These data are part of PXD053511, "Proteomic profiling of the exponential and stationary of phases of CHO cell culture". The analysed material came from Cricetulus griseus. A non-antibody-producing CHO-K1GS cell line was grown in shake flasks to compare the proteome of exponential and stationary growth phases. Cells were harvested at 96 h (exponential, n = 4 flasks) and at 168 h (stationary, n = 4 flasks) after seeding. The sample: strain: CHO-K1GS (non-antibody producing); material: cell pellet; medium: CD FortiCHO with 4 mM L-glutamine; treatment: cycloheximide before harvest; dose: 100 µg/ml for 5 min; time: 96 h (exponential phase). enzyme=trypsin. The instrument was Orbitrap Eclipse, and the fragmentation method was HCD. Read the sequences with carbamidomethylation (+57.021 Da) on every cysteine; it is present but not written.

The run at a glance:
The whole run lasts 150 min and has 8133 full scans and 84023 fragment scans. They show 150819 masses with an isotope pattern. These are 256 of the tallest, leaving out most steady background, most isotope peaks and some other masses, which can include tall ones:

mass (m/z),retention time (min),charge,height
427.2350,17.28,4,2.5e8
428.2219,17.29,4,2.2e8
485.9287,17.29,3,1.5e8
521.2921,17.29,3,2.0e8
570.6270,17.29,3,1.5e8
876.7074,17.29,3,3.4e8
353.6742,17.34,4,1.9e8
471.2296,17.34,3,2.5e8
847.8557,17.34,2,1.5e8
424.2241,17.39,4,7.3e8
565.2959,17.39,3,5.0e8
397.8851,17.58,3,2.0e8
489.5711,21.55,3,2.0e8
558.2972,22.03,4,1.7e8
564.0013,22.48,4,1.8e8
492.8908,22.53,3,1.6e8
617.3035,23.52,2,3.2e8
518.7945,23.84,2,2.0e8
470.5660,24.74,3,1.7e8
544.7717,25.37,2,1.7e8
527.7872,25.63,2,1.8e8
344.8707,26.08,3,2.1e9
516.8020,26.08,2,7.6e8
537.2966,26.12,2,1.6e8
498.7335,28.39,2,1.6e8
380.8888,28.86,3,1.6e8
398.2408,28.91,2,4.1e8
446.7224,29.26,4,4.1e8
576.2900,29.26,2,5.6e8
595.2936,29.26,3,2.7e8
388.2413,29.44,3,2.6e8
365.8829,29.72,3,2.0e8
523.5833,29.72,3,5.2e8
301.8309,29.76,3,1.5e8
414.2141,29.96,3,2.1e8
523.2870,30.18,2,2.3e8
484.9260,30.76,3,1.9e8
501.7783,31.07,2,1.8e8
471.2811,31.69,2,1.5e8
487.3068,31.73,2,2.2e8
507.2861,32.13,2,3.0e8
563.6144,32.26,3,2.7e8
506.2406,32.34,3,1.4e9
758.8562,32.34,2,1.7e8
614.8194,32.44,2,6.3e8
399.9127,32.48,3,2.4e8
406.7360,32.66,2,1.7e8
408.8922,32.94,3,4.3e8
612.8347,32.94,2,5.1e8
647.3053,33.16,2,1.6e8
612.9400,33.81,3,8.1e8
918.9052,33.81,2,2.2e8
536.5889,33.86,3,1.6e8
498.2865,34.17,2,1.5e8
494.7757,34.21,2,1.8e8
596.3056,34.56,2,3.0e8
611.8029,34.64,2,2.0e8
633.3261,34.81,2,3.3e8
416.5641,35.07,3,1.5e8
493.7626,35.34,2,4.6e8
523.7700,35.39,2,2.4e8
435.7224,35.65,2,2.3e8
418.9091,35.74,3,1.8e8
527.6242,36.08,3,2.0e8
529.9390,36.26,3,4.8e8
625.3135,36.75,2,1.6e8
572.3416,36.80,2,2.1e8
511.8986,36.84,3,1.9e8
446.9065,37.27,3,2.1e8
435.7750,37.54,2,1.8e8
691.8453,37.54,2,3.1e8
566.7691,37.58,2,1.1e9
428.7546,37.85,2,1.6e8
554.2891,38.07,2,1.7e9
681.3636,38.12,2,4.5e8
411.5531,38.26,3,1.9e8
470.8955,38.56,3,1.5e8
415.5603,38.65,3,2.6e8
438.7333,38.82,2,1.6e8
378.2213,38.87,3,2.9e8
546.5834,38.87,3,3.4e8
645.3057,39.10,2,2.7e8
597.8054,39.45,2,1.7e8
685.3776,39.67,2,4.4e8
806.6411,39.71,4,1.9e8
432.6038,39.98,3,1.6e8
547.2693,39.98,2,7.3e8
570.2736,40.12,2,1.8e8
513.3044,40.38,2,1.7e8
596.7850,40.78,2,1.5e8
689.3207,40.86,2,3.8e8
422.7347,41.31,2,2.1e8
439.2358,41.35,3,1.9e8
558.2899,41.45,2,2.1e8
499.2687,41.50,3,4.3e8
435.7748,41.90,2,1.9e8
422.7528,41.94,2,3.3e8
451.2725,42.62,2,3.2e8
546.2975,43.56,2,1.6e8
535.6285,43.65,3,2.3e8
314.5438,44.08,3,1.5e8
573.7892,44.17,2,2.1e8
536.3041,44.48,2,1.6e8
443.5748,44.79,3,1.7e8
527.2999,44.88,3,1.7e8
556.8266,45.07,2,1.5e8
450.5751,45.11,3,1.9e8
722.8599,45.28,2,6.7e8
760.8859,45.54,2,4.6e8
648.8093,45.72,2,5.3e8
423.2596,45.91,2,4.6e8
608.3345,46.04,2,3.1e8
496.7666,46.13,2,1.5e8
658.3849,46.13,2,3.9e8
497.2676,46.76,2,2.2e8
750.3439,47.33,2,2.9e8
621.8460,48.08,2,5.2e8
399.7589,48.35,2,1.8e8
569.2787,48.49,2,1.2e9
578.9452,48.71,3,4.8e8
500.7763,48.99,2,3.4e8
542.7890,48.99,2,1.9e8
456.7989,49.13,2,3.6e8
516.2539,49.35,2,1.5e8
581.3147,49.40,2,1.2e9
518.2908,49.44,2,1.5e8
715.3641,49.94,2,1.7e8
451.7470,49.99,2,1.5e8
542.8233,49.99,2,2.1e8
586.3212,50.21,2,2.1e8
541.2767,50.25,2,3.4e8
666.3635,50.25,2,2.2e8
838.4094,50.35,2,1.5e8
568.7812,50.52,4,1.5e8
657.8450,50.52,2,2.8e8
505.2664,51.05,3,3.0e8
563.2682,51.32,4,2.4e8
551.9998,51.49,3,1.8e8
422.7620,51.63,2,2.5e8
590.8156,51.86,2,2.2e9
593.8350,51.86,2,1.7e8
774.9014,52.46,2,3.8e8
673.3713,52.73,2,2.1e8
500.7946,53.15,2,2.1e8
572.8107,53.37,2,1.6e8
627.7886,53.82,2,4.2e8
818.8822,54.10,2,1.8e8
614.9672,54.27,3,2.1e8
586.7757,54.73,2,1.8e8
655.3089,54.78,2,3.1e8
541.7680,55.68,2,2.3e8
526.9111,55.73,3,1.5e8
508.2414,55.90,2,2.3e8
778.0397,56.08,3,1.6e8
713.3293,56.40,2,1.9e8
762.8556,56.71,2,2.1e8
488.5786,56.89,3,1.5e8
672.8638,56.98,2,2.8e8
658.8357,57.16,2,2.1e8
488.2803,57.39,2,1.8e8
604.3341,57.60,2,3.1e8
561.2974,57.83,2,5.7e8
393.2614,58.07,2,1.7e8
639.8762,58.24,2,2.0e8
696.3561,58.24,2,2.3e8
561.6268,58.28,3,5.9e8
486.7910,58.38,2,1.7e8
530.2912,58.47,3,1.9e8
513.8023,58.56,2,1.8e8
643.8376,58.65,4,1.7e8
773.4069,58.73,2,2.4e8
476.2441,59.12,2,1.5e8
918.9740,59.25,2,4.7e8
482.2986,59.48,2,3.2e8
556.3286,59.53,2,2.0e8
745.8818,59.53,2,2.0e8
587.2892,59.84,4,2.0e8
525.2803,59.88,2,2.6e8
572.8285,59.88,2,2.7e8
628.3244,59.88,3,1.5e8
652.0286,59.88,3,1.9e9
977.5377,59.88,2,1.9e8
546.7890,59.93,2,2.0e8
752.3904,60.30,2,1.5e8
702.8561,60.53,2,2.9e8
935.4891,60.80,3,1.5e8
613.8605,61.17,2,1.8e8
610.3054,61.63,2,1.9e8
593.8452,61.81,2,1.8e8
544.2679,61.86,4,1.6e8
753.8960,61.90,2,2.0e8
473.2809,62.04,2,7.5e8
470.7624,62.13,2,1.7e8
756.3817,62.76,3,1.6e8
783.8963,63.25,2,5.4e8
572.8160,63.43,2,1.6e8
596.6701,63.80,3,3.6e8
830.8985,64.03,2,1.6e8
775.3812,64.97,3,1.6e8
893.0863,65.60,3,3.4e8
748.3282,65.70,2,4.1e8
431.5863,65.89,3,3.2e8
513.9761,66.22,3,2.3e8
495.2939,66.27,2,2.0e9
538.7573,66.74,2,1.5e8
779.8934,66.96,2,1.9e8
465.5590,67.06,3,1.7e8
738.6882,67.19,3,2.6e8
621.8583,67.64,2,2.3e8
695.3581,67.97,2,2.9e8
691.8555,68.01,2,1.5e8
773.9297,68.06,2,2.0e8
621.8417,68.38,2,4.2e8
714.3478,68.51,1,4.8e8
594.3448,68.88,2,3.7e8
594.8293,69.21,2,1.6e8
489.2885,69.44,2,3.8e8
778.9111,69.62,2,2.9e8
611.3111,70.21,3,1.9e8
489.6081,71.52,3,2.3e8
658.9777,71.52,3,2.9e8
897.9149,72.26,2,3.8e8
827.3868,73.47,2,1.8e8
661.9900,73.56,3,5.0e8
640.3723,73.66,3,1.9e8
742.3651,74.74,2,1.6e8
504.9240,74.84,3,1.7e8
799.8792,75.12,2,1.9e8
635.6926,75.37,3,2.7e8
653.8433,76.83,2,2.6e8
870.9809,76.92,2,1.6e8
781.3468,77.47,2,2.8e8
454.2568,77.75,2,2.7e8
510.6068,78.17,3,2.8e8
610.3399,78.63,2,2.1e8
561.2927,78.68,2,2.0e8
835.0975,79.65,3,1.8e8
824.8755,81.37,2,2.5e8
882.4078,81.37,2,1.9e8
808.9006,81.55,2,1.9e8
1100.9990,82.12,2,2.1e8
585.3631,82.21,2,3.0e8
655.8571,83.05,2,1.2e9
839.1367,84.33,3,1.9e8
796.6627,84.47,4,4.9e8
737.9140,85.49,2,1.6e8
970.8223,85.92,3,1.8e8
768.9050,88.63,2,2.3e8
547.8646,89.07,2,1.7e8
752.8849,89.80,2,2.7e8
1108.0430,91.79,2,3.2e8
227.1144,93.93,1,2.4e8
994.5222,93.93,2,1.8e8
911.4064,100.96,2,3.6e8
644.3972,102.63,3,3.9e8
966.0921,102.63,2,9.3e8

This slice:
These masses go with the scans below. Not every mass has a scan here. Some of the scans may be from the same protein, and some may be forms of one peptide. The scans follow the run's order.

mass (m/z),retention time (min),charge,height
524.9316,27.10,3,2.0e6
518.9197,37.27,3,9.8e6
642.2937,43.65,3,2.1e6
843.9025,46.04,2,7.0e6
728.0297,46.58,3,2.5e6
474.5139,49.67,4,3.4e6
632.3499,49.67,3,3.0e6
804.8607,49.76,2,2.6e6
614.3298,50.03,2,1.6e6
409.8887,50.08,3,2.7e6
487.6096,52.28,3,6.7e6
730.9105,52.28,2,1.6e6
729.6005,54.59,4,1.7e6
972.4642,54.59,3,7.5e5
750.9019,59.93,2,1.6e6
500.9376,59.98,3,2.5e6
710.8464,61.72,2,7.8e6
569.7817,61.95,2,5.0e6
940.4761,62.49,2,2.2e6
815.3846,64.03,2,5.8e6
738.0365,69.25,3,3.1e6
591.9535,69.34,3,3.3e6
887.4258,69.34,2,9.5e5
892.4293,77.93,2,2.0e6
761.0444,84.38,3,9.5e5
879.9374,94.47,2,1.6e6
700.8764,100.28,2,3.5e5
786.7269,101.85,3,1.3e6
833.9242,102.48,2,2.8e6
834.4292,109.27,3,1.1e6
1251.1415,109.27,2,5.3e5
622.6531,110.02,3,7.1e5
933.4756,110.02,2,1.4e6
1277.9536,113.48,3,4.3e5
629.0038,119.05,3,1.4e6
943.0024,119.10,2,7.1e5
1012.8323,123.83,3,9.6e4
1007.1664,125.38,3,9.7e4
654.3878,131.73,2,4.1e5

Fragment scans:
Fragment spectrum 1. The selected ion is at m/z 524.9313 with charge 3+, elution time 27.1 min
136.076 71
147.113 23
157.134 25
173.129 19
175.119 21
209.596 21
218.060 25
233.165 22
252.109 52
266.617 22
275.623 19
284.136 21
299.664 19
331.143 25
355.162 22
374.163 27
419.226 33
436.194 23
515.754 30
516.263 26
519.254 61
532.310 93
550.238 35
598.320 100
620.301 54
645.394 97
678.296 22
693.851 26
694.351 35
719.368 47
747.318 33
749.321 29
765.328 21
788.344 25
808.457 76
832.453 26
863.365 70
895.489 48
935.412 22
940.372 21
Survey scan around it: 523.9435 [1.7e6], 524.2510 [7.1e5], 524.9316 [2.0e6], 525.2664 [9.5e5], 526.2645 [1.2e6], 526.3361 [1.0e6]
Ion assignments:
ion	m/z
y1 +K	147.113
y4 +NGT	419.226
y5 +L	532.310
y6 +I	645.394
y7 +Y	808.457
y8 +S	895.489
b2 +HN	252.109
b4 +PS	436.194
b5 +N	550.238
b5²⁺	275.623
b6 +Q	678.296
b7 +S	765.328
b4-H2O²⁺	209.596
b5-H2O²⁺	266.617
b7-H2O	747.318
b7-H2O²⁺	374.163
prec-NH3³⁺	519.254
immonium Y	136.076
Candidate: HNPSNQSYILNGTK
ID confidence: confident, 99%
Source protein: Glutaryl-CoA dehydrogenase, mitochondrial (A0A8C2M4Z8)

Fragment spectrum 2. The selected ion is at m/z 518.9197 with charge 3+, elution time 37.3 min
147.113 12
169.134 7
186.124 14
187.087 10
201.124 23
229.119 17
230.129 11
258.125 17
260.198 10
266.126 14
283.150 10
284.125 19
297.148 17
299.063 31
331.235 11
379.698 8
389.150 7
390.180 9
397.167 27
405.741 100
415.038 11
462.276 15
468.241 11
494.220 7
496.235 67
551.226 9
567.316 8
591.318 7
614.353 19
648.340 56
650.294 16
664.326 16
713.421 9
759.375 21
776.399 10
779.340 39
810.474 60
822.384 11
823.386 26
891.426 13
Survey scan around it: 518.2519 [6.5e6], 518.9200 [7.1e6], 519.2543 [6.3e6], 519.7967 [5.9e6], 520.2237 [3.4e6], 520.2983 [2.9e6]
Ion assignments:
ion	m/z
y1 +K	147.113
y2 +L	260.198
y3 +A	331.235
y4 +M	462.276
y5 +E	591.318
y6 +G	648.340
y7 +Q	776.399
y8 +D	891.426
b3 +AGH	266.126
b4 +M	397.167
b5 +V	496.235
b6²⁺ +P	297.148
b7 +A	664.326
b8²⁺ +D	390.180
y7-NH3	759.375
y7-H2O²⁺	379.698
a5	468.241
int. PAD	284.125
int. GEMA	389.150
Candidate: AGHMVPADQGEMALK
ID confidence: confident, 99%
Source protein: Carboxypeptidase (Scpep1, G3H1D5)

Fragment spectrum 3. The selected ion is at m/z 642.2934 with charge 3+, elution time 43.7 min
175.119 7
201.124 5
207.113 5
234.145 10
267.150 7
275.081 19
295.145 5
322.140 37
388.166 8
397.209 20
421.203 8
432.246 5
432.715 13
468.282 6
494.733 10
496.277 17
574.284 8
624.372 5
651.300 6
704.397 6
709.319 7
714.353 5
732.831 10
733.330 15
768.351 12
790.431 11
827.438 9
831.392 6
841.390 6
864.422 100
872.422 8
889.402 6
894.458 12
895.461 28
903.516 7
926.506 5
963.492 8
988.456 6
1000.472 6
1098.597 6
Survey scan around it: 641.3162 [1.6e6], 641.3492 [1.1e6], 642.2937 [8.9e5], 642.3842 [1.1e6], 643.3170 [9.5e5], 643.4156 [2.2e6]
Ion assignments:
ion	m/z
y1 +R	175.119
y8	1000.472
y11²⁺ +SDV	651.300
y12²⁺ +Y	732.831
y13²⁺ +A	768.351
y16²⁺ +GGQ	889.402
y12²⁺ isotope	733.330
Candidate: FGGQAYSDVEHTAVQCR
ID confidence: probable, 90%
Source protein: TM2 domain-containing protein 2 (Tm2d2, G3H1K7)

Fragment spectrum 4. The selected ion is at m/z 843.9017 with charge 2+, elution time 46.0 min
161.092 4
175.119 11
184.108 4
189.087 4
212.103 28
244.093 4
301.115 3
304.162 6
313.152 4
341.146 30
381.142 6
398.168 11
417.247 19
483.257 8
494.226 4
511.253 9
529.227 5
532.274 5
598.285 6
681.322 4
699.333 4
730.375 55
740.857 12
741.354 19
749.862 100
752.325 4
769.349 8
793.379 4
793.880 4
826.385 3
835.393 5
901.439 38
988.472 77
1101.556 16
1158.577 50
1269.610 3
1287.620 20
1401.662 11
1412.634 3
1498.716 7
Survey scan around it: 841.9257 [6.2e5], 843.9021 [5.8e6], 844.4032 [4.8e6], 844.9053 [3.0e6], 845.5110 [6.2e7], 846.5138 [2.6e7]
Ion assignments:
ion	m/z
y1 +R	175.119
y2 +E	304.162
y3 +L	417.247
y4 +D	532.274
y6 +PT	730.375
y8 +GN	901.439
y9 +S	988.472
y10 +L	1101.556
y11 +G	1158.577
y12 +E	1287.620
y13 +N	1401.662
y14 +P	1498.716
y14²⁺	749.862
y15²⁺ +S	793.379
b2 +TS	189.087
b5 +PNE	529.227
b7 +GL	699.333
y12-H2O	1269.610
y14-H2O²⁺	740.857
y14-NH3²⁺	741.354
b7-H2O	681.322
a2	161.092
prec-NH3²⁺	835.393
int. PN-CO	184.108
int. PN	212.103
int. NE	244.093
int. NEG	301.115
int. NPT	313.152
int. PNE	341.146
int. PNEG	398.168
int. PNEGL	511.253
int. PNEGLS	598.285
y15²⁺ isotope	793.880
Candidate: TSPNEGLSGNPTDLER
ID confidence: confident, 99%
Source protein: Calcium-transporting ATPase (Atp2b1, A0A8C2MK36)

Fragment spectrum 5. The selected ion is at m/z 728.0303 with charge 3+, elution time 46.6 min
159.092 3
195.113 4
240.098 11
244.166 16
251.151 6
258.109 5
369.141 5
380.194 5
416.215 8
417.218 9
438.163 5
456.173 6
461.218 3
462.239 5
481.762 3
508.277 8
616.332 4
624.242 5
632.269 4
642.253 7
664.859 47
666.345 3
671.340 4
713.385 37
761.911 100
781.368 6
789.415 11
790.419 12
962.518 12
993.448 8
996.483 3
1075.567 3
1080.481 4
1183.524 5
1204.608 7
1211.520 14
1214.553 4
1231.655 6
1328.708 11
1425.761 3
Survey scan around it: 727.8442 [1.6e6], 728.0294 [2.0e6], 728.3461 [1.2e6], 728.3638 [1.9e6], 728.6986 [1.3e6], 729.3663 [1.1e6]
Ion assignments:
ion	m/z
y10	962.518
y10²⁺	481.762
y13 +PAT	1231.655
y13²⁺	616.332
y14 +P	1328.708
y14²⁺	664.859
y15 +P	1425.761
y15²⁺	713.385
y16²⁺ +P	761.911
b2 +EQ	258.109
b2-H2O	240.098
b3-H2O	369.141
b4-H2O	456.173
b5-H2O	642.253
int. PP	195.113
immonium W	159.092
Candidate: EQESWPPPPATPGASHPAAVR
ID confidence: probable, 90%
Source protein: N-acetylglucosamine-1-phosphodiester alpha-N-acetylglucosaminidase (Nagpa, A0A8C2QPA0)

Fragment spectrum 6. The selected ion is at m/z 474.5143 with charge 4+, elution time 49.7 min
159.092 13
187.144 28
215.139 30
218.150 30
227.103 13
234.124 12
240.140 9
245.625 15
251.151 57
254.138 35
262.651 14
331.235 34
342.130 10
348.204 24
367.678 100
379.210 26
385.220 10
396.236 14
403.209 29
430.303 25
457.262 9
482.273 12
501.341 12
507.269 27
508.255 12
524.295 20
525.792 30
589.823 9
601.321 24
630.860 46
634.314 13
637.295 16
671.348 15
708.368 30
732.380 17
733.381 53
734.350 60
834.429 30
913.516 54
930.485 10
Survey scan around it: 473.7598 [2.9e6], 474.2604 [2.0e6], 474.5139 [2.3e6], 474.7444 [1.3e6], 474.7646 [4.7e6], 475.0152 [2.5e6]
Ion assignments:
ion	m/z
y2 +AK	218.150
y3 +L	331.235
y4 +V	430.303
y5 +A	501.341
y8 +PEW	913.516
y8²⁺	457.262
y9²⁺ +H	525.792
y11²⁺ +PL	630.860
b2 +LH	251.151
b3 +Q	379.210
b4 +Q	507.269
b4²⁺	254.138
b6 +QP	732.380
b4-NH3²⁺	245.625
int. PE	227.103
int. PLH	348.204
immonium W	159.092
Candidate: LHQQQPLHPEWAVLAK
ID confidence: confident, 99%
Source protein: Methylmalonyl-CoA mutase, mitochondrial (Mmut, A0A061ILK7)

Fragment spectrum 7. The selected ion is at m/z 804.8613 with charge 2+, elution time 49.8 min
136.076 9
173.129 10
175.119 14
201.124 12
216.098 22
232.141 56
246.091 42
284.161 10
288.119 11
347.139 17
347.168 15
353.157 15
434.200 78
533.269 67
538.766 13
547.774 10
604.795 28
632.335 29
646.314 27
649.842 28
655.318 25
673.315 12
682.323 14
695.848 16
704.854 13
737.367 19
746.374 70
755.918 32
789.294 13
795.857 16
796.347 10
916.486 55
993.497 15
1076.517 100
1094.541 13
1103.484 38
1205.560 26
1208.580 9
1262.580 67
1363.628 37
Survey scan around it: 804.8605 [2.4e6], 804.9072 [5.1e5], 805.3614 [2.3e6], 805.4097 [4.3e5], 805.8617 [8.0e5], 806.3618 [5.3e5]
Ion assignments:
ion	m/z
y1 +R	175.119
y2 +G	232.141
y3 +D	347.168
y4 +S	434.200
y5 +V	533.269
y6 +V	632.335
y7 +N	746.374
y9 +LG	916.486
y10 +C	1076.517
y10²⁺	538.766
y11 +E	1205.560
y12 +G	1262.580
y13 +T	1363.628
y13²⁺	682.323
b2 +MN	246.091
b3 +T	347.139
y13-H2O²⁺	673.315
b7-NH3	789.294
prec-H2O²⁺	795.857
prec-NH3²⁺	796.347
int. NT	216.098
int. TGE	288.119
Candidate: MNTGECLGNVVSDGR
ID confidence: confident, 98%
Source protein: N-acetylglucosamine-1-phosphodiester alpha-N-acetylglucosaminidase (Nagpa, A0A8C2QPA0)

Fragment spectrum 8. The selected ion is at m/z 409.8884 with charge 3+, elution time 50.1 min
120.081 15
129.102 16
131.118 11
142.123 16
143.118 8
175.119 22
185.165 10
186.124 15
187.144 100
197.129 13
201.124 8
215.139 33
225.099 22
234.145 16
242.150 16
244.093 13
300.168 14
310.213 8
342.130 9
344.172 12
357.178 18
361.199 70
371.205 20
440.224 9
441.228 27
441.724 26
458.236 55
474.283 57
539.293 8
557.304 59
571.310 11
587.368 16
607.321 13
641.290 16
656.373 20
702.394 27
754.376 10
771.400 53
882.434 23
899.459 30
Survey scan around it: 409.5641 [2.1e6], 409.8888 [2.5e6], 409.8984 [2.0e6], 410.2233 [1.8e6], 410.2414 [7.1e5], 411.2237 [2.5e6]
Ion assignments:
ion	m/z
y1 +R	175.119
y2 +W	361.199
y3 +I	474.283
y4 +L	587.368
y5 +D	702.394
b2 +GK	186.124
b3 +N	300.168
b6 +PED	641.290
b7 +L	754.376
y2-NH3	344.172
int. PED	342.130
Candidate: GKNPEDLIWR
ID confidence: confident, 99%
Source protein: Methylmalonyl-CoA mutase, mitochondrial (Mmut, A0A061ILK7)
Looks chimeric with: ITLQDVVSHSK (3+, m/z 409.56): b2 215.139, y2 234.145, y3 371.205, y4 458.236, y5 557.304, b5 571.310, y6 656.373, y7 771.400, y8 899.459

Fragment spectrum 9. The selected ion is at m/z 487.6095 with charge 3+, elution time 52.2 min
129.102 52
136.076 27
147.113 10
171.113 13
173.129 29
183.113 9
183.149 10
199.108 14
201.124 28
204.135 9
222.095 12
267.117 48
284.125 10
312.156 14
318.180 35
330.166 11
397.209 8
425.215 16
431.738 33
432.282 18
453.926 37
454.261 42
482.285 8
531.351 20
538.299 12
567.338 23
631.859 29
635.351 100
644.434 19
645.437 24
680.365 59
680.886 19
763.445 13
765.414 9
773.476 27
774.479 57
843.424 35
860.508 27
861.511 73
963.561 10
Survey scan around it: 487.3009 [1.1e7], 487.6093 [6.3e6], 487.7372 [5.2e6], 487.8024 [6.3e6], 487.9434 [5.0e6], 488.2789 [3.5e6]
Ion assignments:
ion	m/z
y3 +YSR	425.215
y4 +L	538.299
y5 +P	635.351
y5²⁺	318.180
y6 +K	763.445
y8 +SI	963.561
y8²⁺	482.285
y10²⁺ +GI	567.338
y11²⁺ +E	631.859
y12³⁺ +P	453.926
b2 +TP	199.108
b7-H2O	680.365
a2	171.113
int. PEG	284.125
int. PEGI	397.209
immonium Y	136.076
y12³⁺ isotope	454.261
Candidate: TPEGISIKPLYSR
ID confidence: confident, 99%
Source protein: Methylmalonyl-CoA mutase, mitochondrial (Mmut, A0A061ILK7)
Looks chimeric with: LSEIVTLAK (2+, m/z 487.30): y1 147.113, b2 201.124, b3 330.166, y4 432.282, y5 531.351, y6 644.434, y7 773.476, y8 860.508

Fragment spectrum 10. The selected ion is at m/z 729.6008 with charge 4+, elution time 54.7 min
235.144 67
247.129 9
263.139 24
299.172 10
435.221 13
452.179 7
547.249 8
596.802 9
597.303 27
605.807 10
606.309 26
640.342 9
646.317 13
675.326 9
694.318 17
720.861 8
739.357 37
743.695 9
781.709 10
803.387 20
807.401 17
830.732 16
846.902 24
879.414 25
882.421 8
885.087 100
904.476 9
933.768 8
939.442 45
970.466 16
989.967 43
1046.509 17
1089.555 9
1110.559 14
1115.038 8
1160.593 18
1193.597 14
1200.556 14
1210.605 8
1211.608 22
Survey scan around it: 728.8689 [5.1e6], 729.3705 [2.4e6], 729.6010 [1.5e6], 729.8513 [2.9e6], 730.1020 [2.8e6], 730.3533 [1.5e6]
Ion assignments:
ion	m/z
y5	435.221
y14²⁺	646.317
y15²⁺ +W	739.357
y16²⁺ +Q	803.387
y17²⁺ +S	846.902
y18²⁺ +A	882.421
y19²⁺ +N	939.442
y20²⁺ +T	989.967
y21²⁺ +I	1046.509
y22²⁺ +H	1115.038
y22³⁺	743.695
y23³⁺ +N	781.709
y24³⁺ +F	830.732
y25³⁺ +Y	885.087
b2 +VY	263.139
a2	235.144
Candidate: VYYFNHITNASQWERPSGGSSVGGSSK
ID confidence: confident, 99%
Source protein: Peptidyl-prolyl cis-trans isomerase (I79_005909, G3H6F2)
Looks chimeric with: NAIANASTLAEVER (2+, m/z 729.88): b3 299.172, y8 904.476, y10 1089.555, y11 1160.593

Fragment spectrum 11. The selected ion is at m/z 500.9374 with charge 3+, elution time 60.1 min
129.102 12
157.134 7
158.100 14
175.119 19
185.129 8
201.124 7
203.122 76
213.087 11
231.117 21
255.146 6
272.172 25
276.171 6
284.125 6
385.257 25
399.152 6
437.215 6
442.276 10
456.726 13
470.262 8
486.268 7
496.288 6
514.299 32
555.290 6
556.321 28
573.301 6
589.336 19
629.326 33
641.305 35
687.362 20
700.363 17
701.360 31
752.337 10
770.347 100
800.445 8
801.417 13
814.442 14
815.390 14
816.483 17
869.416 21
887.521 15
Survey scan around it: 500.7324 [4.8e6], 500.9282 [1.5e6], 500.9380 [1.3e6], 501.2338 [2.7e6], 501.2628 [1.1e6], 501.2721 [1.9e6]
Ion assignments:
ion	m/z
y1 +R	175.119
y3 +PI	385.257
y4 +G	442.276
y5 +N	556.321
y6 +M	687.362
y7 +L	800.445
b4	486.268
b5 +S	573.301
b6 +Q	701.360
b7 +L	814.442
b5-H2O	555.290
Candidate: RDTLSQLMNGPIR
ID confidence: confident, 98%
Source protein: Carboxypeptidase (Scpep1, G3H1D5)

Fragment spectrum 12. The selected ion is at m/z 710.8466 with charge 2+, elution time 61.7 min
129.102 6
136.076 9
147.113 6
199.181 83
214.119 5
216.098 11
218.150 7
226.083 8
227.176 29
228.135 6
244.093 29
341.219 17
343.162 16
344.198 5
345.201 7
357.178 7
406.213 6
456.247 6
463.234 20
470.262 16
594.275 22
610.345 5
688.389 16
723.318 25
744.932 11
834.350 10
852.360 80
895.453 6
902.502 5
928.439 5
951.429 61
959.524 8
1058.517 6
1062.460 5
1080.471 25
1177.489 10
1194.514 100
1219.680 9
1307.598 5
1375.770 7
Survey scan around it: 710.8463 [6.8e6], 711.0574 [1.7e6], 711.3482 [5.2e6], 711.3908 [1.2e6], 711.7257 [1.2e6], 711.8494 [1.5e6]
Ion assignments:
ion	m/z
y1 +K	147.113
y2 +A	218.150
y4 +GM	406.213
y5 +G	463.234
y6 +M	594.275
y7 +E	723.318
y8 +E	852.360
y9 +V	951.429
y10 +E	1080.471
y11 +N	1194.514
y12 +I	1307.598
b2 +LI	227.176
b3 +N	341.219
b4 +E	470.262
y1-H2O	129.102
y8-H2O	834.350
y10-H2O	1062.460
y11-NH3	1177.489
a2	199.181
int. NE-CO	216.098
int. NE-H2O	226.083
int. IN	228.135
int. NE	244.093
int. NEV	343.162
int. INE	357.178
int. INEV	456.247
Candidate: LINEVEEMGGMAK
ID confidence: confident, 99%
Source protein: Methylmalonyl-CoA mutase, mitochondrial (Mmut, A0A061ILK7)

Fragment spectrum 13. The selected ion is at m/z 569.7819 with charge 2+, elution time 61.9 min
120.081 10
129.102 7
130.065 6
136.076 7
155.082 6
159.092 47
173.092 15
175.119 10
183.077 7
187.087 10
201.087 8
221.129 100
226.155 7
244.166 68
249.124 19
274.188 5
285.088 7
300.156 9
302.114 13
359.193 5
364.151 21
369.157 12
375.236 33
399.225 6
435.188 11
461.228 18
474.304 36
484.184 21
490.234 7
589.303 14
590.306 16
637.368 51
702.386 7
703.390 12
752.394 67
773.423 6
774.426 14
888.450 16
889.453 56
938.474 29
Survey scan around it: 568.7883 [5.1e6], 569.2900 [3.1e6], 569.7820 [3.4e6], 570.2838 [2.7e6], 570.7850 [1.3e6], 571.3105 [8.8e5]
Ion assignments:
ion	m/z
y1 +R	175.119
y2 +V	274.188
y3 +T	375.236
y4 +V	474.304
y5 +Y	637.368
y6 +D	752.394
y7 +W	938.474
b2 +EA	201.087
y7-NH3²⁺	461.228
b2-H2O	183.077
b3-H2O	369.157
b4-H2O	484.184
a2	173.092
int. WD	302.114
immonium Y	136.076
immonium W	159.092
Candidate: EAWDYVTVR
ID confidence: confident, 99%
Source protein: Carboxypeptidase (Scpep1, G3H1D5)
Looks chimeric with: TFDAIVMDPK (2+, m/z 568.79): y2 244.166, b2 249.124, y3 359.193, b3 364.151, b4 435.188, y4 490.234, y5 589.303, y6 702.386, y7 773.423, y8 888.450

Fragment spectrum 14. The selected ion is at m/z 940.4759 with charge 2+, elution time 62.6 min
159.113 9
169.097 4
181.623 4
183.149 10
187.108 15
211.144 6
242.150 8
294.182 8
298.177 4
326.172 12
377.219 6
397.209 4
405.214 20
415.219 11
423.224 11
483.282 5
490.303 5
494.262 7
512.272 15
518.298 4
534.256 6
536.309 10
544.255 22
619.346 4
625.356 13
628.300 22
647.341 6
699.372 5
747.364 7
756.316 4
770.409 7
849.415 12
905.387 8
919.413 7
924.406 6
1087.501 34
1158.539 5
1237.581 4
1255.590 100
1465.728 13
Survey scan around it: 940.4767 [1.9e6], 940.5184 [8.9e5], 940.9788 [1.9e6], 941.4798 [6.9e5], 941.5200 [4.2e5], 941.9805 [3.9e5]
Ion assignments:
ion	m/z
y8	747.364
y10 +GD	919.413
y12 +PA	1087.501
y12²⁺	544.255
y13 +A	1158.539
y14 +P	1255.590
y14²⁺	628.300
y16 +PI	1465.728
b2 +SV	187.108
b4 +ID	415.219
b5 +P	512.272
b6 +I	625.356
y14-H2O	1237.581
b2-H2O	169.097
b4-H2O	397.209
b5-H2O	494.262
a2	159.113
int. PI-CO	183.149
int. PI	211.144
int. IDP	326.172
int. DPIP	423.224
Candidate: SVIDPIPAPAGDSNVDGGAK
ID confidence: probable, 90%
Source protein: non-specific serine/threonine protein kinase (Pak2, G3GSK4)

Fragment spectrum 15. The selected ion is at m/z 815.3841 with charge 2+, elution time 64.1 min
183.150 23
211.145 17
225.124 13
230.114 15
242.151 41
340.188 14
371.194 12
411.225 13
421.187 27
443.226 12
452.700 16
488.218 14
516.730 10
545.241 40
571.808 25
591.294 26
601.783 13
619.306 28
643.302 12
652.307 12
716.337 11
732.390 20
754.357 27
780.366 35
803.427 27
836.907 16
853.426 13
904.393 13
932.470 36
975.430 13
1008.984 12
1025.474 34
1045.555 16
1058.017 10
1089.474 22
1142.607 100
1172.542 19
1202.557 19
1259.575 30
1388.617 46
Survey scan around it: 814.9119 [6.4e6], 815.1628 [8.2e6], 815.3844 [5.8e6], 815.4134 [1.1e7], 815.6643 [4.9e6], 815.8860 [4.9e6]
Ion assignments:
ion	m/z
y3 +CNK	421.187
y5 +GI	591.294
y6 +Y	754.357
y7 +V	853.426
y9 +GD	1025.474
y10 +F	1172.542
y11 +S	1259.575
y12 +E	1388.617
b2 +IQ	242.151
b3 +E	371.194
b2-NH3	225.124
Candidate: IQESFGDVYGICNK
ID confidence: confident, 99%
Source protein: Calcium-transporting ATPase (Atp2b1, A0A8C2MK36)
Looks chimeric with: HTHVQDGEAGGITQQIGATNVPLEAINEQTK (4+, m/z 814.91): y5 619.306, y6 732.390, y7 803.427, b8 904.393, y8 932.470, b9 975.430, y9 1045.555, b11 1089.474, y10 1142.607, b12 1202.557

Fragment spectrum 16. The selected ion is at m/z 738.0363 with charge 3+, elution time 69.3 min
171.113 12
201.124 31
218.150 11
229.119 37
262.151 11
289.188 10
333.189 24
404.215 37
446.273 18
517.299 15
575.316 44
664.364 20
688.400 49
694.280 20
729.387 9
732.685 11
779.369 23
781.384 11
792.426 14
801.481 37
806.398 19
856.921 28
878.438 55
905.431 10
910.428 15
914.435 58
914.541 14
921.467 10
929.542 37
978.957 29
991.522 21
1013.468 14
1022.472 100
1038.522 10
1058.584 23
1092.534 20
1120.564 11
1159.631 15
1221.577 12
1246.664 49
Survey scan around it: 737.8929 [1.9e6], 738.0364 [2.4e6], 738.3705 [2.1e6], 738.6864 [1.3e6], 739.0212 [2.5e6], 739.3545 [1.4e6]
Ion assignments:
ion	m/z
y2 +AK	218.150
y3 +A	289.188
b2 +LG	171.113
b7	779.369
b8 +V	878.438
b9 +L	991.522
b10 +E	1120.564
y2-NH3	201.124
Candidate: LGEHNIDVLEGNEQFINAAK as its M+1 isotope
ID confidence: likely, 80%
Source protein: Trypsin (P00761, Sus scrofa), a common contaminant, if the peptide is right
Looks chimeric with: VESTEQLIEIASR (2+, m/z 737.89): b2 229.119, y2 262.151, y3 333.189, y4 446.273, y5 575.316, y6 688.400, y7 801.481, y8 929.542, y9 1058.584, y10 1159.631, y11 1246.664

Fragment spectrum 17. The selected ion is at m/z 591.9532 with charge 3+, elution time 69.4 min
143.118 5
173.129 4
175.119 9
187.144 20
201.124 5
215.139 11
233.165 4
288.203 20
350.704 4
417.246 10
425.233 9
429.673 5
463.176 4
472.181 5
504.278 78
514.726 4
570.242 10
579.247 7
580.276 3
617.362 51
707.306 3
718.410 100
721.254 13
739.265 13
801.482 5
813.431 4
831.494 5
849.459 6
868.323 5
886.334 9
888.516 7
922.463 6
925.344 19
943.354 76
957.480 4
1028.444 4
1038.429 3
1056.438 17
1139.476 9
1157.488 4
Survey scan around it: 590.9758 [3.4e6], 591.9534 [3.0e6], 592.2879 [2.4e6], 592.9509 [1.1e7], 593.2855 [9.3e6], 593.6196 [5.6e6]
Ion assignments:
ion	m/z
y1 +R	175.119
y2 +L	288.203
y3 +E	417.246
y4 +S	504.278
y5 +L	617.362
y6 +T	718.410
y7 +I	831.494
y8 +G	888.516
b7	739.265
b8 +F	886.334
b9 +G	943.354
b9²⁺	472.181
b10 +I	1056.438
b11 +T	1157.488
b11²⁺	579.247
y6-H2O²⁺	350.704
b7-H2O	721.254
b8-H2O	868.323
b9-H2O	925.344
b9-H2O²⁺	463.176
b10-H2O	1038.429
b11-H2O	1139.476
b11-H2O²⁺	570.242
a10	1028.444
int. LS-CO	173.129
int. IT-CO	187.144
int. LS	201.124
int. IT	215.139
Candidate: EANHDGDFGITLSELR
ID confidence: confident, 99%
Source protein: Calcium-transporting ATPase (Atp2b1, A0A8C2MK36)

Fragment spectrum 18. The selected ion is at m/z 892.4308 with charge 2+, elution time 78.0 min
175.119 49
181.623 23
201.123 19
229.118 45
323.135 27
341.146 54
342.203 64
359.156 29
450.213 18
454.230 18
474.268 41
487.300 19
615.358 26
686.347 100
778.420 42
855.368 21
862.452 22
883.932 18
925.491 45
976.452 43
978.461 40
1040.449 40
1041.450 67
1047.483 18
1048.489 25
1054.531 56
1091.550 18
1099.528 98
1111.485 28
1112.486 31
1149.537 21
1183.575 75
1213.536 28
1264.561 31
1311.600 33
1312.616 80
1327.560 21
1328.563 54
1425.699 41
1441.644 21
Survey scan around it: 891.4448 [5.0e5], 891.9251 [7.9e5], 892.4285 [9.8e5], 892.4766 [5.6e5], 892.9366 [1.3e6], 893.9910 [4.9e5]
Ion assignments:
ion	m/z
y1 +R	175.119
y4 +QAL	487.300
y5 +Q	615.358
y6 +Y	778.420
y7 +F	925.491
y8 +E	1054.531
y9 +E	1183.575
y10 +E	1312.616
y11 +L	1425.699
b3 +ETQ	359.156
b3-H2O	341.146
b4-H2O	454.230
Candidate: ETQLEEEFYQQALR
ID confidence: confident, 99%
Source protein: Serine--tRNA ligase, mitochondrial (Sars2, A0A9J7K1H5)

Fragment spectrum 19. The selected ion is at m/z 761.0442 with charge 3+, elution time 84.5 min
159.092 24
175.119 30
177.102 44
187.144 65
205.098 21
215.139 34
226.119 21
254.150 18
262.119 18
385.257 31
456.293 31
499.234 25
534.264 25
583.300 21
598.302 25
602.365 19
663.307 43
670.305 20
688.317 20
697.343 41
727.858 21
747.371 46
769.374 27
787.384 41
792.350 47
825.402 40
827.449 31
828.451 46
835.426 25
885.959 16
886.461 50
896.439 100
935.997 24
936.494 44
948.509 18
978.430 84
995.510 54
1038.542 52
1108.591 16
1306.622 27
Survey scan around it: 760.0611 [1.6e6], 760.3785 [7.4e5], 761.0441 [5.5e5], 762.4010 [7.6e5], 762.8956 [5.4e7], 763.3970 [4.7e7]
Ion assignments:
ion	m/z
y1 +R	175.119
y5	583.300
y6 +N	697.343
y7 +Q	825.402
y8 +A	896.439
y9 +V	995.510
y10 +L	1108.591
y14²⁺	747.371
b7	688.317
b8 +V	787.384
b3-H2O	254.150
b7-H2O	670.305
b8-H2O	769.374
int. PAG	226.119
int. GGF	262.119
int. PAGCL	499.234
int. PAGCLV	598.302
Candidate: ATVEDTAVPAGCLVAQNGGFFR as its M+1 isotope
ID confidence: probable, 90%
Source protein: N-acetylglucosamine-1-phosphodiester alpha-N-acetylglucosaminidase (Nagpa, A0A8C2QPA0)

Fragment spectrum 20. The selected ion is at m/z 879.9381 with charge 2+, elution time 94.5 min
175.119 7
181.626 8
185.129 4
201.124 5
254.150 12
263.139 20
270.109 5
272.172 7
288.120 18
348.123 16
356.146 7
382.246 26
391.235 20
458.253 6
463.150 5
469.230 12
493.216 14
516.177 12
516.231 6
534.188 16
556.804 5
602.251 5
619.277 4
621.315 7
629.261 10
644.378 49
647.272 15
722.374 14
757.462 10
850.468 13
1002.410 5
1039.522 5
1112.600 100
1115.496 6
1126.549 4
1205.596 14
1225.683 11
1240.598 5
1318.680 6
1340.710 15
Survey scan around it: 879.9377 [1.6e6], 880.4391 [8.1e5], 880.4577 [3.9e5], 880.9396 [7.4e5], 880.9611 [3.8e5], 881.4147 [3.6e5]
Ion assignments:
ion	m/z
y2 +PF	263.139
y3 +K	391.235
y6 +PGV	644.378
y7 +L	757.462
y10 +PEE	1112.600
y10²⁺	556.804
y11 +L	1225.683
y12 +D	1340.710
b3 +ADT	288.120
b5 +MD	534.188
b6 +L	647.272
b9 +PEE	1002.410
b10 +L	1115.496
b3-H2O	270.109
b5-H2O	516.177
b6-H2O	629.261
a6	619.277
int. PGV	254.150
int. DTM	348.123
int. PEE	356.146
int. PGVK	382.246
int. DTMD	463.150
int. LPEE	469.230
Candidate: ADTMDLPEELPGVKPF
ID confidence: confident, 99%
Source protein: Methylmalonyl-CoA mutase, mitochondrial (Mmut, A0A061ILK7)

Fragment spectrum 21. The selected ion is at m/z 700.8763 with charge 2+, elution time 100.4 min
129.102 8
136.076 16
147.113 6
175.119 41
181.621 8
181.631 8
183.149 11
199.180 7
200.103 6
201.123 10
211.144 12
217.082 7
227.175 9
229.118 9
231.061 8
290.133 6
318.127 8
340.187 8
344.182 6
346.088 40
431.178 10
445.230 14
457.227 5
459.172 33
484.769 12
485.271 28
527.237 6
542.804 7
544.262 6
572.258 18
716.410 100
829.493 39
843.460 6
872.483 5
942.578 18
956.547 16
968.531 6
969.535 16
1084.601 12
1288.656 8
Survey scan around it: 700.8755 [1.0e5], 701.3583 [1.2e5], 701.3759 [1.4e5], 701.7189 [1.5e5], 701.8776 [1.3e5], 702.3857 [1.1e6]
Ion assignments:
ion	m/z
y1 +R	175.119
y6	716.410
y7 +L	829.493
y8 +L	942.578
b2 +DD	231.061
b3 +D	346.088
b4 +L	459.172
b5 +L	572.258
a4	431.178
a5	544.262
int. LP-CO	183.149
int. LL-CO	199.180
int. DL-CO	201.123
int. LP	211.144
int. LL	227.175
int. DL	229.118
int. DDLL	457.227
immonium Y	136.076
Candidate: DDDLLLPYPLAR
ID confidence: confident, 99%
Source protein: N-acetylglucosamine-1-phosphodiester alpha-N-acetylglucosaminidase (Nagpa, A0A8C2QPA0)

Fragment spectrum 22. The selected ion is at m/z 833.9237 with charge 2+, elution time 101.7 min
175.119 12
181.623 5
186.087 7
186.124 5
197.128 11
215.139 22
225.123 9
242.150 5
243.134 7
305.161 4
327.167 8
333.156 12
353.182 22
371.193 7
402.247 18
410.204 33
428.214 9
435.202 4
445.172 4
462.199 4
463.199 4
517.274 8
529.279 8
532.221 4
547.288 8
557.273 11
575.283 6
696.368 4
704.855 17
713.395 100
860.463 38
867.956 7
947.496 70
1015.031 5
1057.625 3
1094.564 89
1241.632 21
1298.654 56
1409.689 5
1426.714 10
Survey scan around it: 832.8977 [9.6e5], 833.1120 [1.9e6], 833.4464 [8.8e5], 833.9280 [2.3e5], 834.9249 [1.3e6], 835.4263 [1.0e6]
Ion assignments:
ion	m/z
y1 +R	175.119
y7	860.463
y10 +MSY	1241.632
y12 +PA	1409.689
b6	557.273
a6	529.279
Candidate: GSIPAMSYAPFRDVR
ID confidence: likely, 65%
Source protein: Synaptic Ras GTPase activating protein 1 homolog (rat) (LOC100752061, A0A8C2MFZ6), if the peptide is right

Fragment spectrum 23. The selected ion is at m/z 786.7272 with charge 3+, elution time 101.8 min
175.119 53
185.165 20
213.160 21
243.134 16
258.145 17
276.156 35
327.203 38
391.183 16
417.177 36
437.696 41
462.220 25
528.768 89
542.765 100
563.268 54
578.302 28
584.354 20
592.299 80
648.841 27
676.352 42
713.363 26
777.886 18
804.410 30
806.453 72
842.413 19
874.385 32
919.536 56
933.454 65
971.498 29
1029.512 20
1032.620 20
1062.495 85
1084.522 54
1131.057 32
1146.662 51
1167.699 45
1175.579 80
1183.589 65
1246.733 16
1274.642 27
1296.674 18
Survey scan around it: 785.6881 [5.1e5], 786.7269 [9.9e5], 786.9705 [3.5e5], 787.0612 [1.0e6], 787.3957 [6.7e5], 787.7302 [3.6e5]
Ion assignments:
ion	m/z
y2 +EK	276.156
y3 +D	391.183
y4 +A	462.220
y5 +T	563.268
y6 +L	676.352
y7 +Q	804.410
y8 +E	933.454
y9 +E	1062.495
y10 +L	1175.579
y11 +V	1274.642
y16²⁺	971.498
y19²⁺ +GFD	1131.057
b4	417.177
b7 +WRD	874.385
b7²⁺	437.696
b9 +PL	1084.522
b9²⁺	542.765
b10 +V	1183.589
b10²⁺	592.299
b11 +L	1296.674
b11²⁺	648.841
b12²⁺ +E	713.363
b13²⁺ +E	777.886
y2-H2O	258.145
int. LV-CO	185.165
int. LV	213.160
int. LE	243.134
Candidate: PGFDWRDPLVLEEQLTADEK
ID confidence: confident, 99%
Source protein: Glutaryl-CoA dehydrogenase, mitochondrial (A0A8C2M4Z8)

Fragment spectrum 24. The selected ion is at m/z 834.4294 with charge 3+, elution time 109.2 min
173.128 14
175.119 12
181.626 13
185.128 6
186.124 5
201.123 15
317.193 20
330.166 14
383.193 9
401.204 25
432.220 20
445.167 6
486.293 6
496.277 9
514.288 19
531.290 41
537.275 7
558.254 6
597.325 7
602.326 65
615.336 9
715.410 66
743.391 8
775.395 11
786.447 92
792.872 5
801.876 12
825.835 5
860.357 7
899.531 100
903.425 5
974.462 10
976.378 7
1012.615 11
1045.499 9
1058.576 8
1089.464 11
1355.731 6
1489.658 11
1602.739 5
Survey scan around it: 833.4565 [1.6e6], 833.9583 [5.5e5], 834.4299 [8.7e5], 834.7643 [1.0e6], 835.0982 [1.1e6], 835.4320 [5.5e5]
Ion assignments:
ion	m/z
y1 +R	175.119
y3 +AA	317.193
y4 +D	432.220
y5 +V	531.290
y6 +A	602.326
y7 +L	715.410
y8 +A	786.447
y9 +L	899.531
y10 +I	1012.615
y14	1355.731
b2 +SL	201.123
b3 +E	330.166
b4 +A	401.204
b5 +L	514.288
b6 +T	615.336
b7 +Q	743.391
b8 +C	903.425
b9 +A	974.462
b10 +A	1045.499
b15	1489.658
b16 +I	1602.739
b4-H2O	383.193
b5-H2O	496.277
b6-H2O	597.325
a2	173.128
a5	486.293
int. AL	185.128
Candidate: SLEALTQCAATGDGNILALAVDAAR
ID confidence: confident, 99%
Source protein: Methylmalonyl-CoA mutase, mitochondrial (Mmut, A0A061ILK7)

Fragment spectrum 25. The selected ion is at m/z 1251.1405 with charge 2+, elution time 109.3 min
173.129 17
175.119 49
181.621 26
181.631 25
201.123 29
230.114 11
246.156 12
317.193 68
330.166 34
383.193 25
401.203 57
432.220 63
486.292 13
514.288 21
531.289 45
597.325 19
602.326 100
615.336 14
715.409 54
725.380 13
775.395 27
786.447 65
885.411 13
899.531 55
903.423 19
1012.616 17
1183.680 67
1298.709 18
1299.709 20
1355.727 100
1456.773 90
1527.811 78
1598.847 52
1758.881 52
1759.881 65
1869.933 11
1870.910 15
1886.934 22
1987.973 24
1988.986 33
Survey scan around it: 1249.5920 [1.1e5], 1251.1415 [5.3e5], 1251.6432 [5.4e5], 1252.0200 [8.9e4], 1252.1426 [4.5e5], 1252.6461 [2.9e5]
The same neutral mass as scan 24, at another charge and at about the same time. Recurring here: that scan's y4, y5, y6, y7, y8, y9, y10 and y14.
Ion assignments:
ion	m/z
y1 +R	175.119
y2 +A	246.156
y3 +A	317.193
y4 +D	432.220
y5 +V	531.289
y6 +A	602.326
y7 +L	715.409
y8 +A	786.447
y9 +L	899.531
y10 +I	1012.616
y12 +GN	1183.680
y13 +D	1298.709
y14 +G	1355.727
y15 +T	1456.773
y16 +A	1527.811
y17 +A	1598.847
y18 +C	1758.881
y19 +Q	1886.934
y20 +T	1987.973
b2 +SL	201.123
b3 +E	330.166
b4 +A	401.203
b5 +L	514.288
b6 +T	615.336
b8 +QC	903.423
b4-H2O	383.193
b6-H2O	597.325
b7-H2O	725.380
b8-H2O	885.411
a2	173.129
a5	486.292
int. TQ	230.114
y13 isotope	1299.709
y18 isotope	1759.881
y20 isotope	1988.986
Candidate: SLEALTQCAATGDGNILALAVDAAR
ID confidence: confident, 99%
Source protein: Methylmalonyl-CoA mutase, mitochondrial (Mmut, A0A061ILK7)

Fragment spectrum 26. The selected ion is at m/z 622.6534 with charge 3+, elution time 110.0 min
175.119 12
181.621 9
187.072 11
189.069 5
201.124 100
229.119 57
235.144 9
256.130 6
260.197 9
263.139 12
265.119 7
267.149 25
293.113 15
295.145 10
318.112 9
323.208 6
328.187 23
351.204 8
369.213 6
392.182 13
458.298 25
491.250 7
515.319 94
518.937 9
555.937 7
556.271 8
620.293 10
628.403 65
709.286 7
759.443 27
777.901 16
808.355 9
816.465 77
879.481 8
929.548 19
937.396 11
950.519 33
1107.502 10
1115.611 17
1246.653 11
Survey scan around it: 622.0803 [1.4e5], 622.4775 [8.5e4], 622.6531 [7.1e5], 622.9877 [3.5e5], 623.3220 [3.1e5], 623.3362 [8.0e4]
Ion assignments:
ion	m/z
y2 +IK	260.197
y4 +PT	458.298
y5 +G	515.319
y6 +L	628.403
y7 +M	759.443
y8 +G	816.465
y9 +L	929.548
y11 +GE	1115.611
y12 +M	1246.653
b2 +DI	229.119
b3 +V	328.187
b4 +Y	491.250
b5 +E	620.293
b7 +MG	808.355
b8 +E	937.396
b10 +LG	1107.502
a2	201.124
int. GE	187.072
int. MG	189.069
int. VY-CO	235.144
int. GPT	256.130
int. VY	263.139
int. YE-CO	265.119
int. YE	293.113
int. EMG	318.112
int. LGPT	369.213
int. VYE	392.182
Candidate: DIVYEMGELGMLGPTIK
ID confidence: confident, 99%
Source protein: Glutaryl-CoA dehydrogenase, mitochondrial (A0A8C2M4Z8)

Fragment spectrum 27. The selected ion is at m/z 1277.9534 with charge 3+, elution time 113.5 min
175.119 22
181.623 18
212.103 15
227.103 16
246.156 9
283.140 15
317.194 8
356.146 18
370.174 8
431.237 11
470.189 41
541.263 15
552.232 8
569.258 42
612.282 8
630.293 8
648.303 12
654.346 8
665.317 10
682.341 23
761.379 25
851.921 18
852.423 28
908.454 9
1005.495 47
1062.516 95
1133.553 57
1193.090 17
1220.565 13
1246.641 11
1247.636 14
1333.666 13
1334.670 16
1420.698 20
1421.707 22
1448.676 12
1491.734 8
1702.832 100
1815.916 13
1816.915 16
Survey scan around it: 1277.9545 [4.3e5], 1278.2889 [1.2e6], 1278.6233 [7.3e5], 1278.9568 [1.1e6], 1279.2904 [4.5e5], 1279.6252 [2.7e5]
Ion assignments:
ion	m/z
y1 +R	175.119
y2 +A	246.156
y3 +A	317.194
y4 +N	431.237
y9	1005.495
y10 +G	1062.516
y11 +A	1133.553
y12 +L	1246.641
y13 +S	1333.666
y14 +S	1420.698
y15 +A	1491.734
y17 +PN	1702.832
y17²⁺	851.921
y18 +L	1815.916
b7	648.303
b12	1220.565
b14 +EV	1448.676
b7-H2O	630.293
int. PN	212.103
int. PE	227.103
int. PNA	283.140
int. PEE	356.146
int. PNAS	370.174
int. PEEN	470.189
int. PEENV	569.258
int. PEENVL	682.341
y17²⁺ isotope	852.423
y12 isotope	1247.636
y13 isotope	1334.670
y14 isotope	1421.707
y18 isotope	1816.915
Candidate: ASSTGMIIMDNVEVPEENVLPNASSLAGPFGCLNAAR
ID confidence: confident, 99%
Source protein: Glutaryl-CoA dehydrogenase, mitochondrial (A0A8C2M4Z8)

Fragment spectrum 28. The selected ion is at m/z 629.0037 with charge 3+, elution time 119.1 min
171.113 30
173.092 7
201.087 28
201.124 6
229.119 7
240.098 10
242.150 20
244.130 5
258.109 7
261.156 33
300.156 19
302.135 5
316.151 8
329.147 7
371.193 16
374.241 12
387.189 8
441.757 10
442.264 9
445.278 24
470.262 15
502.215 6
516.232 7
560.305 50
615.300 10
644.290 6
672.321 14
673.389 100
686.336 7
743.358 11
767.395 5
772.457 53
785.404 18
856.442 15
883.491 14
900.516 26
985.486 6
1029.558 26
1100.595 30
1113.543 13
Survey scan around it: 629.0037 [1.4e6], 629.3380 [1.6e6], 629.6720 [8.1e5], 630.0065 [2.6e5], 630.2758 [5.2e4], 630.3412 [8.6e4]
Ion assignments:
ion	m/z
y2 +NK	261.156
y3 +I	374.241
y4 +A	445.278
y5 +D	560.305
y6 +L	673.389
y7 +V	772.457
y8 +Q	900.516
y9 +E	1029.558
y10 +A	1100.595
b2 +GL	171.113
b3 +A	242.150
b4 +E	371.193
b5 +V	470.262
b7 +SD	672.321
b8 +I	785.404
b9 +A	856.442
b10 +E	985.486
b11 +Q	1113.543
y2-NH3	244.130
y8-NH3	883.491
y8-H2O²⁺	441.757
b8-H2O	767.395
a5	442.264
int. AE-CO	173.092
int. AE	201.087
int. EV-CO	201.124
int. EV	229.119
int. EQ-H2O	240.098
int. EQ	258.109
int. AEV	300.156
int. VSD	302.135
int. EVS	316.151
int. AEQ	329.147
int. AEVS	387.189
Candidate: GLAEVSDIAEQVLDAINK
ID confidence: confident, 99%
Source protein: Carboxypeptidase (Scpep1, G3H1D5)

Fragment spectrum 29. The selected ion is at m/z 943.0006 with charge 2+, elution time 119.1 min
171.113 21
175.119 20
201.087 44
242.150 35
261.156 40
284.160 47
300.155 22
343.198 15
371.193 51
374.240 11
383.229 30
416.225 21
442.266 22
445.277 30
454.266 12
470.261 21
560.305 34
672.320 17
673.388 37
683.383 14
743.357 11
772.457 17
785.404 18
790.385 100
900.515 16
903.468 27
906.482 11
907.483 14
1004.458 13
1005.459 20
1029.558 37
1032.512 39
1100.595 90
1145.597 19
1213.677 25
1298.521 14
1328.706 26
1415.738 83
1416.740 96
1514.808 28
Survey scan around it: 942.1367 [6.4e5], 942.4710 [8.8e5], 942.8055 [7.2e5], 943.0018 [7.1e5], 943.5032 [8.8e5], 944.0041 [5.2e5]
The same neutral mass as scan 28, at another charge and at about the same time. Shared peaks include that scan's y3, y4, y5, y6, y7, y8, y9 and y10.
Ion assignments:
ion	m/z
y2 +NK	261.156
y3 +I	374.240
y4 +A	445.277
y5 +D	560.305
y6 +L	673.388
y7 +V	772.457
y8 +Q	900.515
y9 +E	1029.558
y10 +A	1100.595
y11 +I	1213.677
y12 +D	1328.706
y13 +S	1415.738
y14 +V	1514.808
b2 +GL	171.113
b3 +A	242.150
b4 +E	371.193
b5 +V	470.261
b7 +SD	672.320
b8 +I	785.404
a4	343.198
a5	442.266
int. AE	201.087
int. AEV	300.155
y13 isotope	1416.740
Candidate: GLAEVSDIAEQVLDAINK
ID confidence: confident, 99%
Source protein: Carboxypeptidase (Scpep1, G3H1D5)
Looks chimeric with: DTTLTCNTDEFIAEALELPNFQER (3+, m/z 943.11): y1 175.119, y6 790.385, y7 903.468, y8 1032.512, y9 1145.597, b11 1298.521

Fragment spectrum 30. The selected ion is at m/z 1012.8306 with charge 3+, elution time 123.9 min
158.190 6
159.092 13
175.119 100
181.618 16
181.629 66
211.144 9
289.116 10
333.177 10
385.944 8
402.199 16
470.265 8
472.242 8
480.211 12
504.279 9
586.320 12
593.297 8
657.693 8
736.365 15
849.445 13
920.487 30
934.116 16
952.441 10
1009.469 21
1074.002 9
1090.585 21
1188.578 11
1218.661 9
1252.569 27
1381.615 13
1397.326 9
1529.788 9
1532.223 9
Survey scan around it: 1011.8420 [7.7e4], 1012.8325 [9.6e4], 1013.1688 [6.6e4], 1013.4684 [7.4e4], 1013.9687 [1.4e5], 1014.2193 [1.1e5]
Ion assignments:
ion	m/z
y3 +ADK	333.177
y4 +M(ox)	480.211
y5 +L	593.297
y8 +EVM	952.441
y9 +G	1009.469
y11 +GW	1252.569
b3 +SSN	289.116
b4 +L	402.199
b6 +LA	586.320
y11-CH4SO	1188.578
immonium W	159.092
Candidate: SSNLLAVETAGLEEQLQGWGEVMLM(ox)ADK as its M+1 isotope
ID confidence: likely, 70%
Other candidates: SSNLLAVETAGLEEQLQ(deam)GWGEVMLM(ox)ADK (unlikely, 15%)
Source protein: ADP-ribosylation factor-like 6 interacting protein 1 (Arl6ip1, G3IKE3)

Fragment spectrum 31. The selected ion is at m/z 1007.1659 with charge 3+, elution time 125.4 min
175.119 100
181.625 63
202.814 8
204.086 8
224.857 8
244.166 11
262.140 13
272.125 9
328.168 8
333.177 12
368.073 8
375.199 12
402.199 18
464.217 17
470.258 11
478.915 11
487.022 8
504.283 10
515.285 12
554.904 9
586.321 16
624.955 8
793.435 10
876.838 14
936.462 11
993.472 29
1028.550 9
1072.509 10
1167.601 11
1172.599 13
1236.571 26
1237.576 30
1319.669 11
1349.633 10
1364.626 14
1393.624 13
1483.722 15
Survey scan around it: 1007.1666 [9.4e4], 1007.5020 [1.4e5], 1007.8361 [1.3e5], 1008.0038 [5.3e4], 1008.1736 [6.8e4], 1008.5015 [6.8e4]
Ion assignments:
ion	m/z
y2 +DK	262.140
y3 +A	333.177
y4 +M	464.217
y8	936.462
y9 +G	993.472
y11 +GW	1236.571
y12 +Q	1364.626
b4	402.199
b5 +L	515.285
b6 +A	586.321
y11 isotope	1237.576
Candidate: SSNLLAVETAGLEEQLQGWGEVMLMADK
ID confidence: probable, 90%
Source protein: ADP-ribosylation factor-like 6 interacting protein 1 (Arl6ip1, G3IKE3)

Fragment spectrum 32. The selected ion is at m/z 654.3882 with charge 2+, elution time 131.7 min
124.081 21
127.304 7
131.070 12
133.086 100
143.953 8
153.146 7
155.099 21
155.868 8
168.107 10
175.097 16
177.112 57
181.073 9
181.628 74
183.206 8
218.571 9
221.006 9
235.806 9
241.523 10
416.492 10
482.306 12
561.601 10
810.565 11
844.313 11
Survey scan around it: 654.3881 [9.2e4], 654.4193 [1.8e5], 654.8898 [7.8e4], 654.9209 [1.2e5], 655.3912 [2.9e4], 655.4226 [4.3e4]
Ion assignments:
ion	m/z
y4	482.306
Candidate: SPVDVSKIPLPR
ID confidence: possible, 60%
Source protein: Lysine-specific demethylase 4A (Kdm4a, A0A8C2QG96), if the peptide is right

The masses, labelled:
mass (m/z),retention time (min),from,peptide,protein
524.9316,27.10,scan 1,HNPSNQSYILNGTK,"Glutaryl-CoA dehydrogenase, mitochondrial (A0A8C2M4Z8)"
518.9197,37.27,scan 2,AGHMVPADQGEMALK,Scpep1
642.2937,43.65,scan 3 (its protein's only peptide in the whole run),FGGQAYSDVEHTAVQCR,Tm2d2 (rests on one peptide)
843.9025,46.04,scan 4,TSPNEGLSGNPTDLER,Atp2b1
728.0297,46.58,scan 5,EQESWPPPPATPGASHPAAVR,Nagpa
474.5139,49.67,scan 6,LHQQQPLHPEWAVLAK,Mmut
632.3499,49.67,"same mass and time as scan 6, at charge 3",LHQQQPLHPEWAVLAK,Mmut
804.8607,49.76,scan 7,MNTGECLGNVVSDGR,Nagpa
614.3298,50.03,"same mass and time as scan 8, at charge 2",GKNPEDLIWR,Mmut
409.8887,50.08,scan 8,GKNPEDLIWR,Mmut
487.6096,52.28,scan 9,TPEGISIKPLYSR,Mmut
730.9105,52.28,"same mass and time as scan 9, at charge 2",TPEGISIKPLYSR,Mmut
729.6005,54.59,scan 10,VYYFNHITNASQWERPSGGSSVGGSSK,Peptidyl-prolyl cis-trans isomerase (G3H6F2)
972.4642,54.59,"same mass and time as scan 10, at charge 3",VYYFNHITNASQWERPSGGSSVGGSSK,Peptidyl-prolyl cis-trans isomerase (G3H6F2)
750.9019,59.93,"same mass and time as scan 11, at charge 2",RDTLSQLMNGPIR,Scpep1
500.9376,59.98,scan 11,RDTLSQLMNGPIR,Scpep1
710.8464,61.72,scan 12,LINEVEEMGGMAK,Mmut
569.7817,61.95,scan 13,EAWDYVTVR,Scpep1
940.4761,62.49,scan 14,SVIDPIPAPAGDSNVDGGAK,Pak2
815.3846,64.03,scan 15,IQESFGDVYGICNK,Atp2b1
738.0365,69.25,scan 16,LGEHNIDVLEGNEQFINAAK as its M+1 isotope (uncertain),"Trypsin (P00761) of Sus scrofa, a contaminant, if the peptide is right"
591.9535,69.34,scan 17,EANHDGDFGITLSELR,Atp2b1
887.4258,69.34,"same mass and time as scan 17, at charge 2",EANHDGDFGITLSELR,Atp2b1
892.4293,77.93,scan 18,ETQLEEEFYQQALR,Sars2
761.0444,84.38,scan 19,ATVEDTAVPAGCLVAQNGGFFR as its M+1 isotope,Nagpa
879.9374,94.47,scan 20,ADTMDLPEELPGVKPF,Mmut
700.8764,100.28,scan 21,DDDLLLPYPLAR,Nagpa
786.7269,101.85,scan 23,PGFDWRDPLVLEEQLTADEK,"Glutaryl-CoA dehydrogenase, mitochondrial (A0A8C2M4Z8)"
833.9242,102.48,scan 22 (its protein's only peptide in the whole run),GSIPAMSYAPFRDVR (uncertain),"Synaptic Ras GTPase activating protein 1 homolog (rat) (A0A8C2MFZ6), if the peptide is right (rests on one peptide)"
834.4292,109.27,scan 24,SLEALTQCAATGDGNILALAVDAAR,Mmut
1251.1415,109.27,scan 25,SLEALTQCAATGDGNILALAVDAAR,Mmut
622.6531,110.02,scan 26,DIVYEMGELGMLGPTIK,"Glutaryl-CoA dehydrogenase, mitochondrial (A0A8C2M4Z8)"
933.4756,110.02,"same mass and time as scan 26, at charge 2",DIVYEMGELGMLGPTIK,"Glutaryl-CoA dehydrogenase, mitochondrial (A0A8C2M4Z8)"
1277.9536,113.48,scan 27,ASSTGMIIMDNVEVPEENVLPNASSLAGPFGCLNAAR,"Glutaryl-CoA dehydrogenase, mitochondrial (A0A8C2M4Z8)"
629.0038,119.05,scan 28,GLAEVSDIAEQVLDAINK,Scpep1
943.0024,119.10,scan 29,GLAEVSDIAEQVLDAINK,Scpep1
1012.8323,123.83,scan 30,SSNLLAVETAGLEEQLQGWGEVMLM(ox)ADK as its M+1 isotope (uncertain),Arl6ip1
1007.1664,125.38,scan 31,SSNLLAVETAGLEEQLQGWGEVMLMADK,Arl6ip1
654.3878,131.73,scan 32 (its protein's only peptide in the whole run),SPVDVSKIPLPR (uncertain),"Kdm4a, if the peptide is right (rests on one peptide)"

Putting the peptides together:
- Scans 1, 23, 26 and 27: 4 peptides of Glutaryl-CoA dehydrogenase, mitochondrial (A0A8C2M4Z8). These scans cover residues 43-62, 92-108, 194-207 and 255-291 of its 435 residues.
- Scans 2, 11, 13, 28 and 29: 4 peptides of Carboxypeptidase (Scpep1, G3H1D5). These scans cover residues 38-46, 226-243, 306-318 and 429-443 of its 455 residues.
- Scans 4, 15 and 17: 3 peptides of Calcium-transporting ATPase (Atp2b1, A0A8C2MK36). These scans cover residues 20-35, 49-62 and 65-80 of its 1258 residues.
- Scans 5, 7, 19 and 21: 4 peptides of N-acetylglucosamine-1-phosphodiester alpha-N-acetylglucosaminidase (Nagpa, A0A8C2QPA0). These scans cover residues 33-44, 60-80 and 122-158 of its 517 residues.
- Scans 6, 8, 9, 12, 20, 24 and 25: 6 peptides of Methylmalonyl-CoA mutase, mitochondrial (Mmut, A0A061ILK7). These scans cover residues 31-46, 51-89, 443-455 and 531-555 of its 748 residues.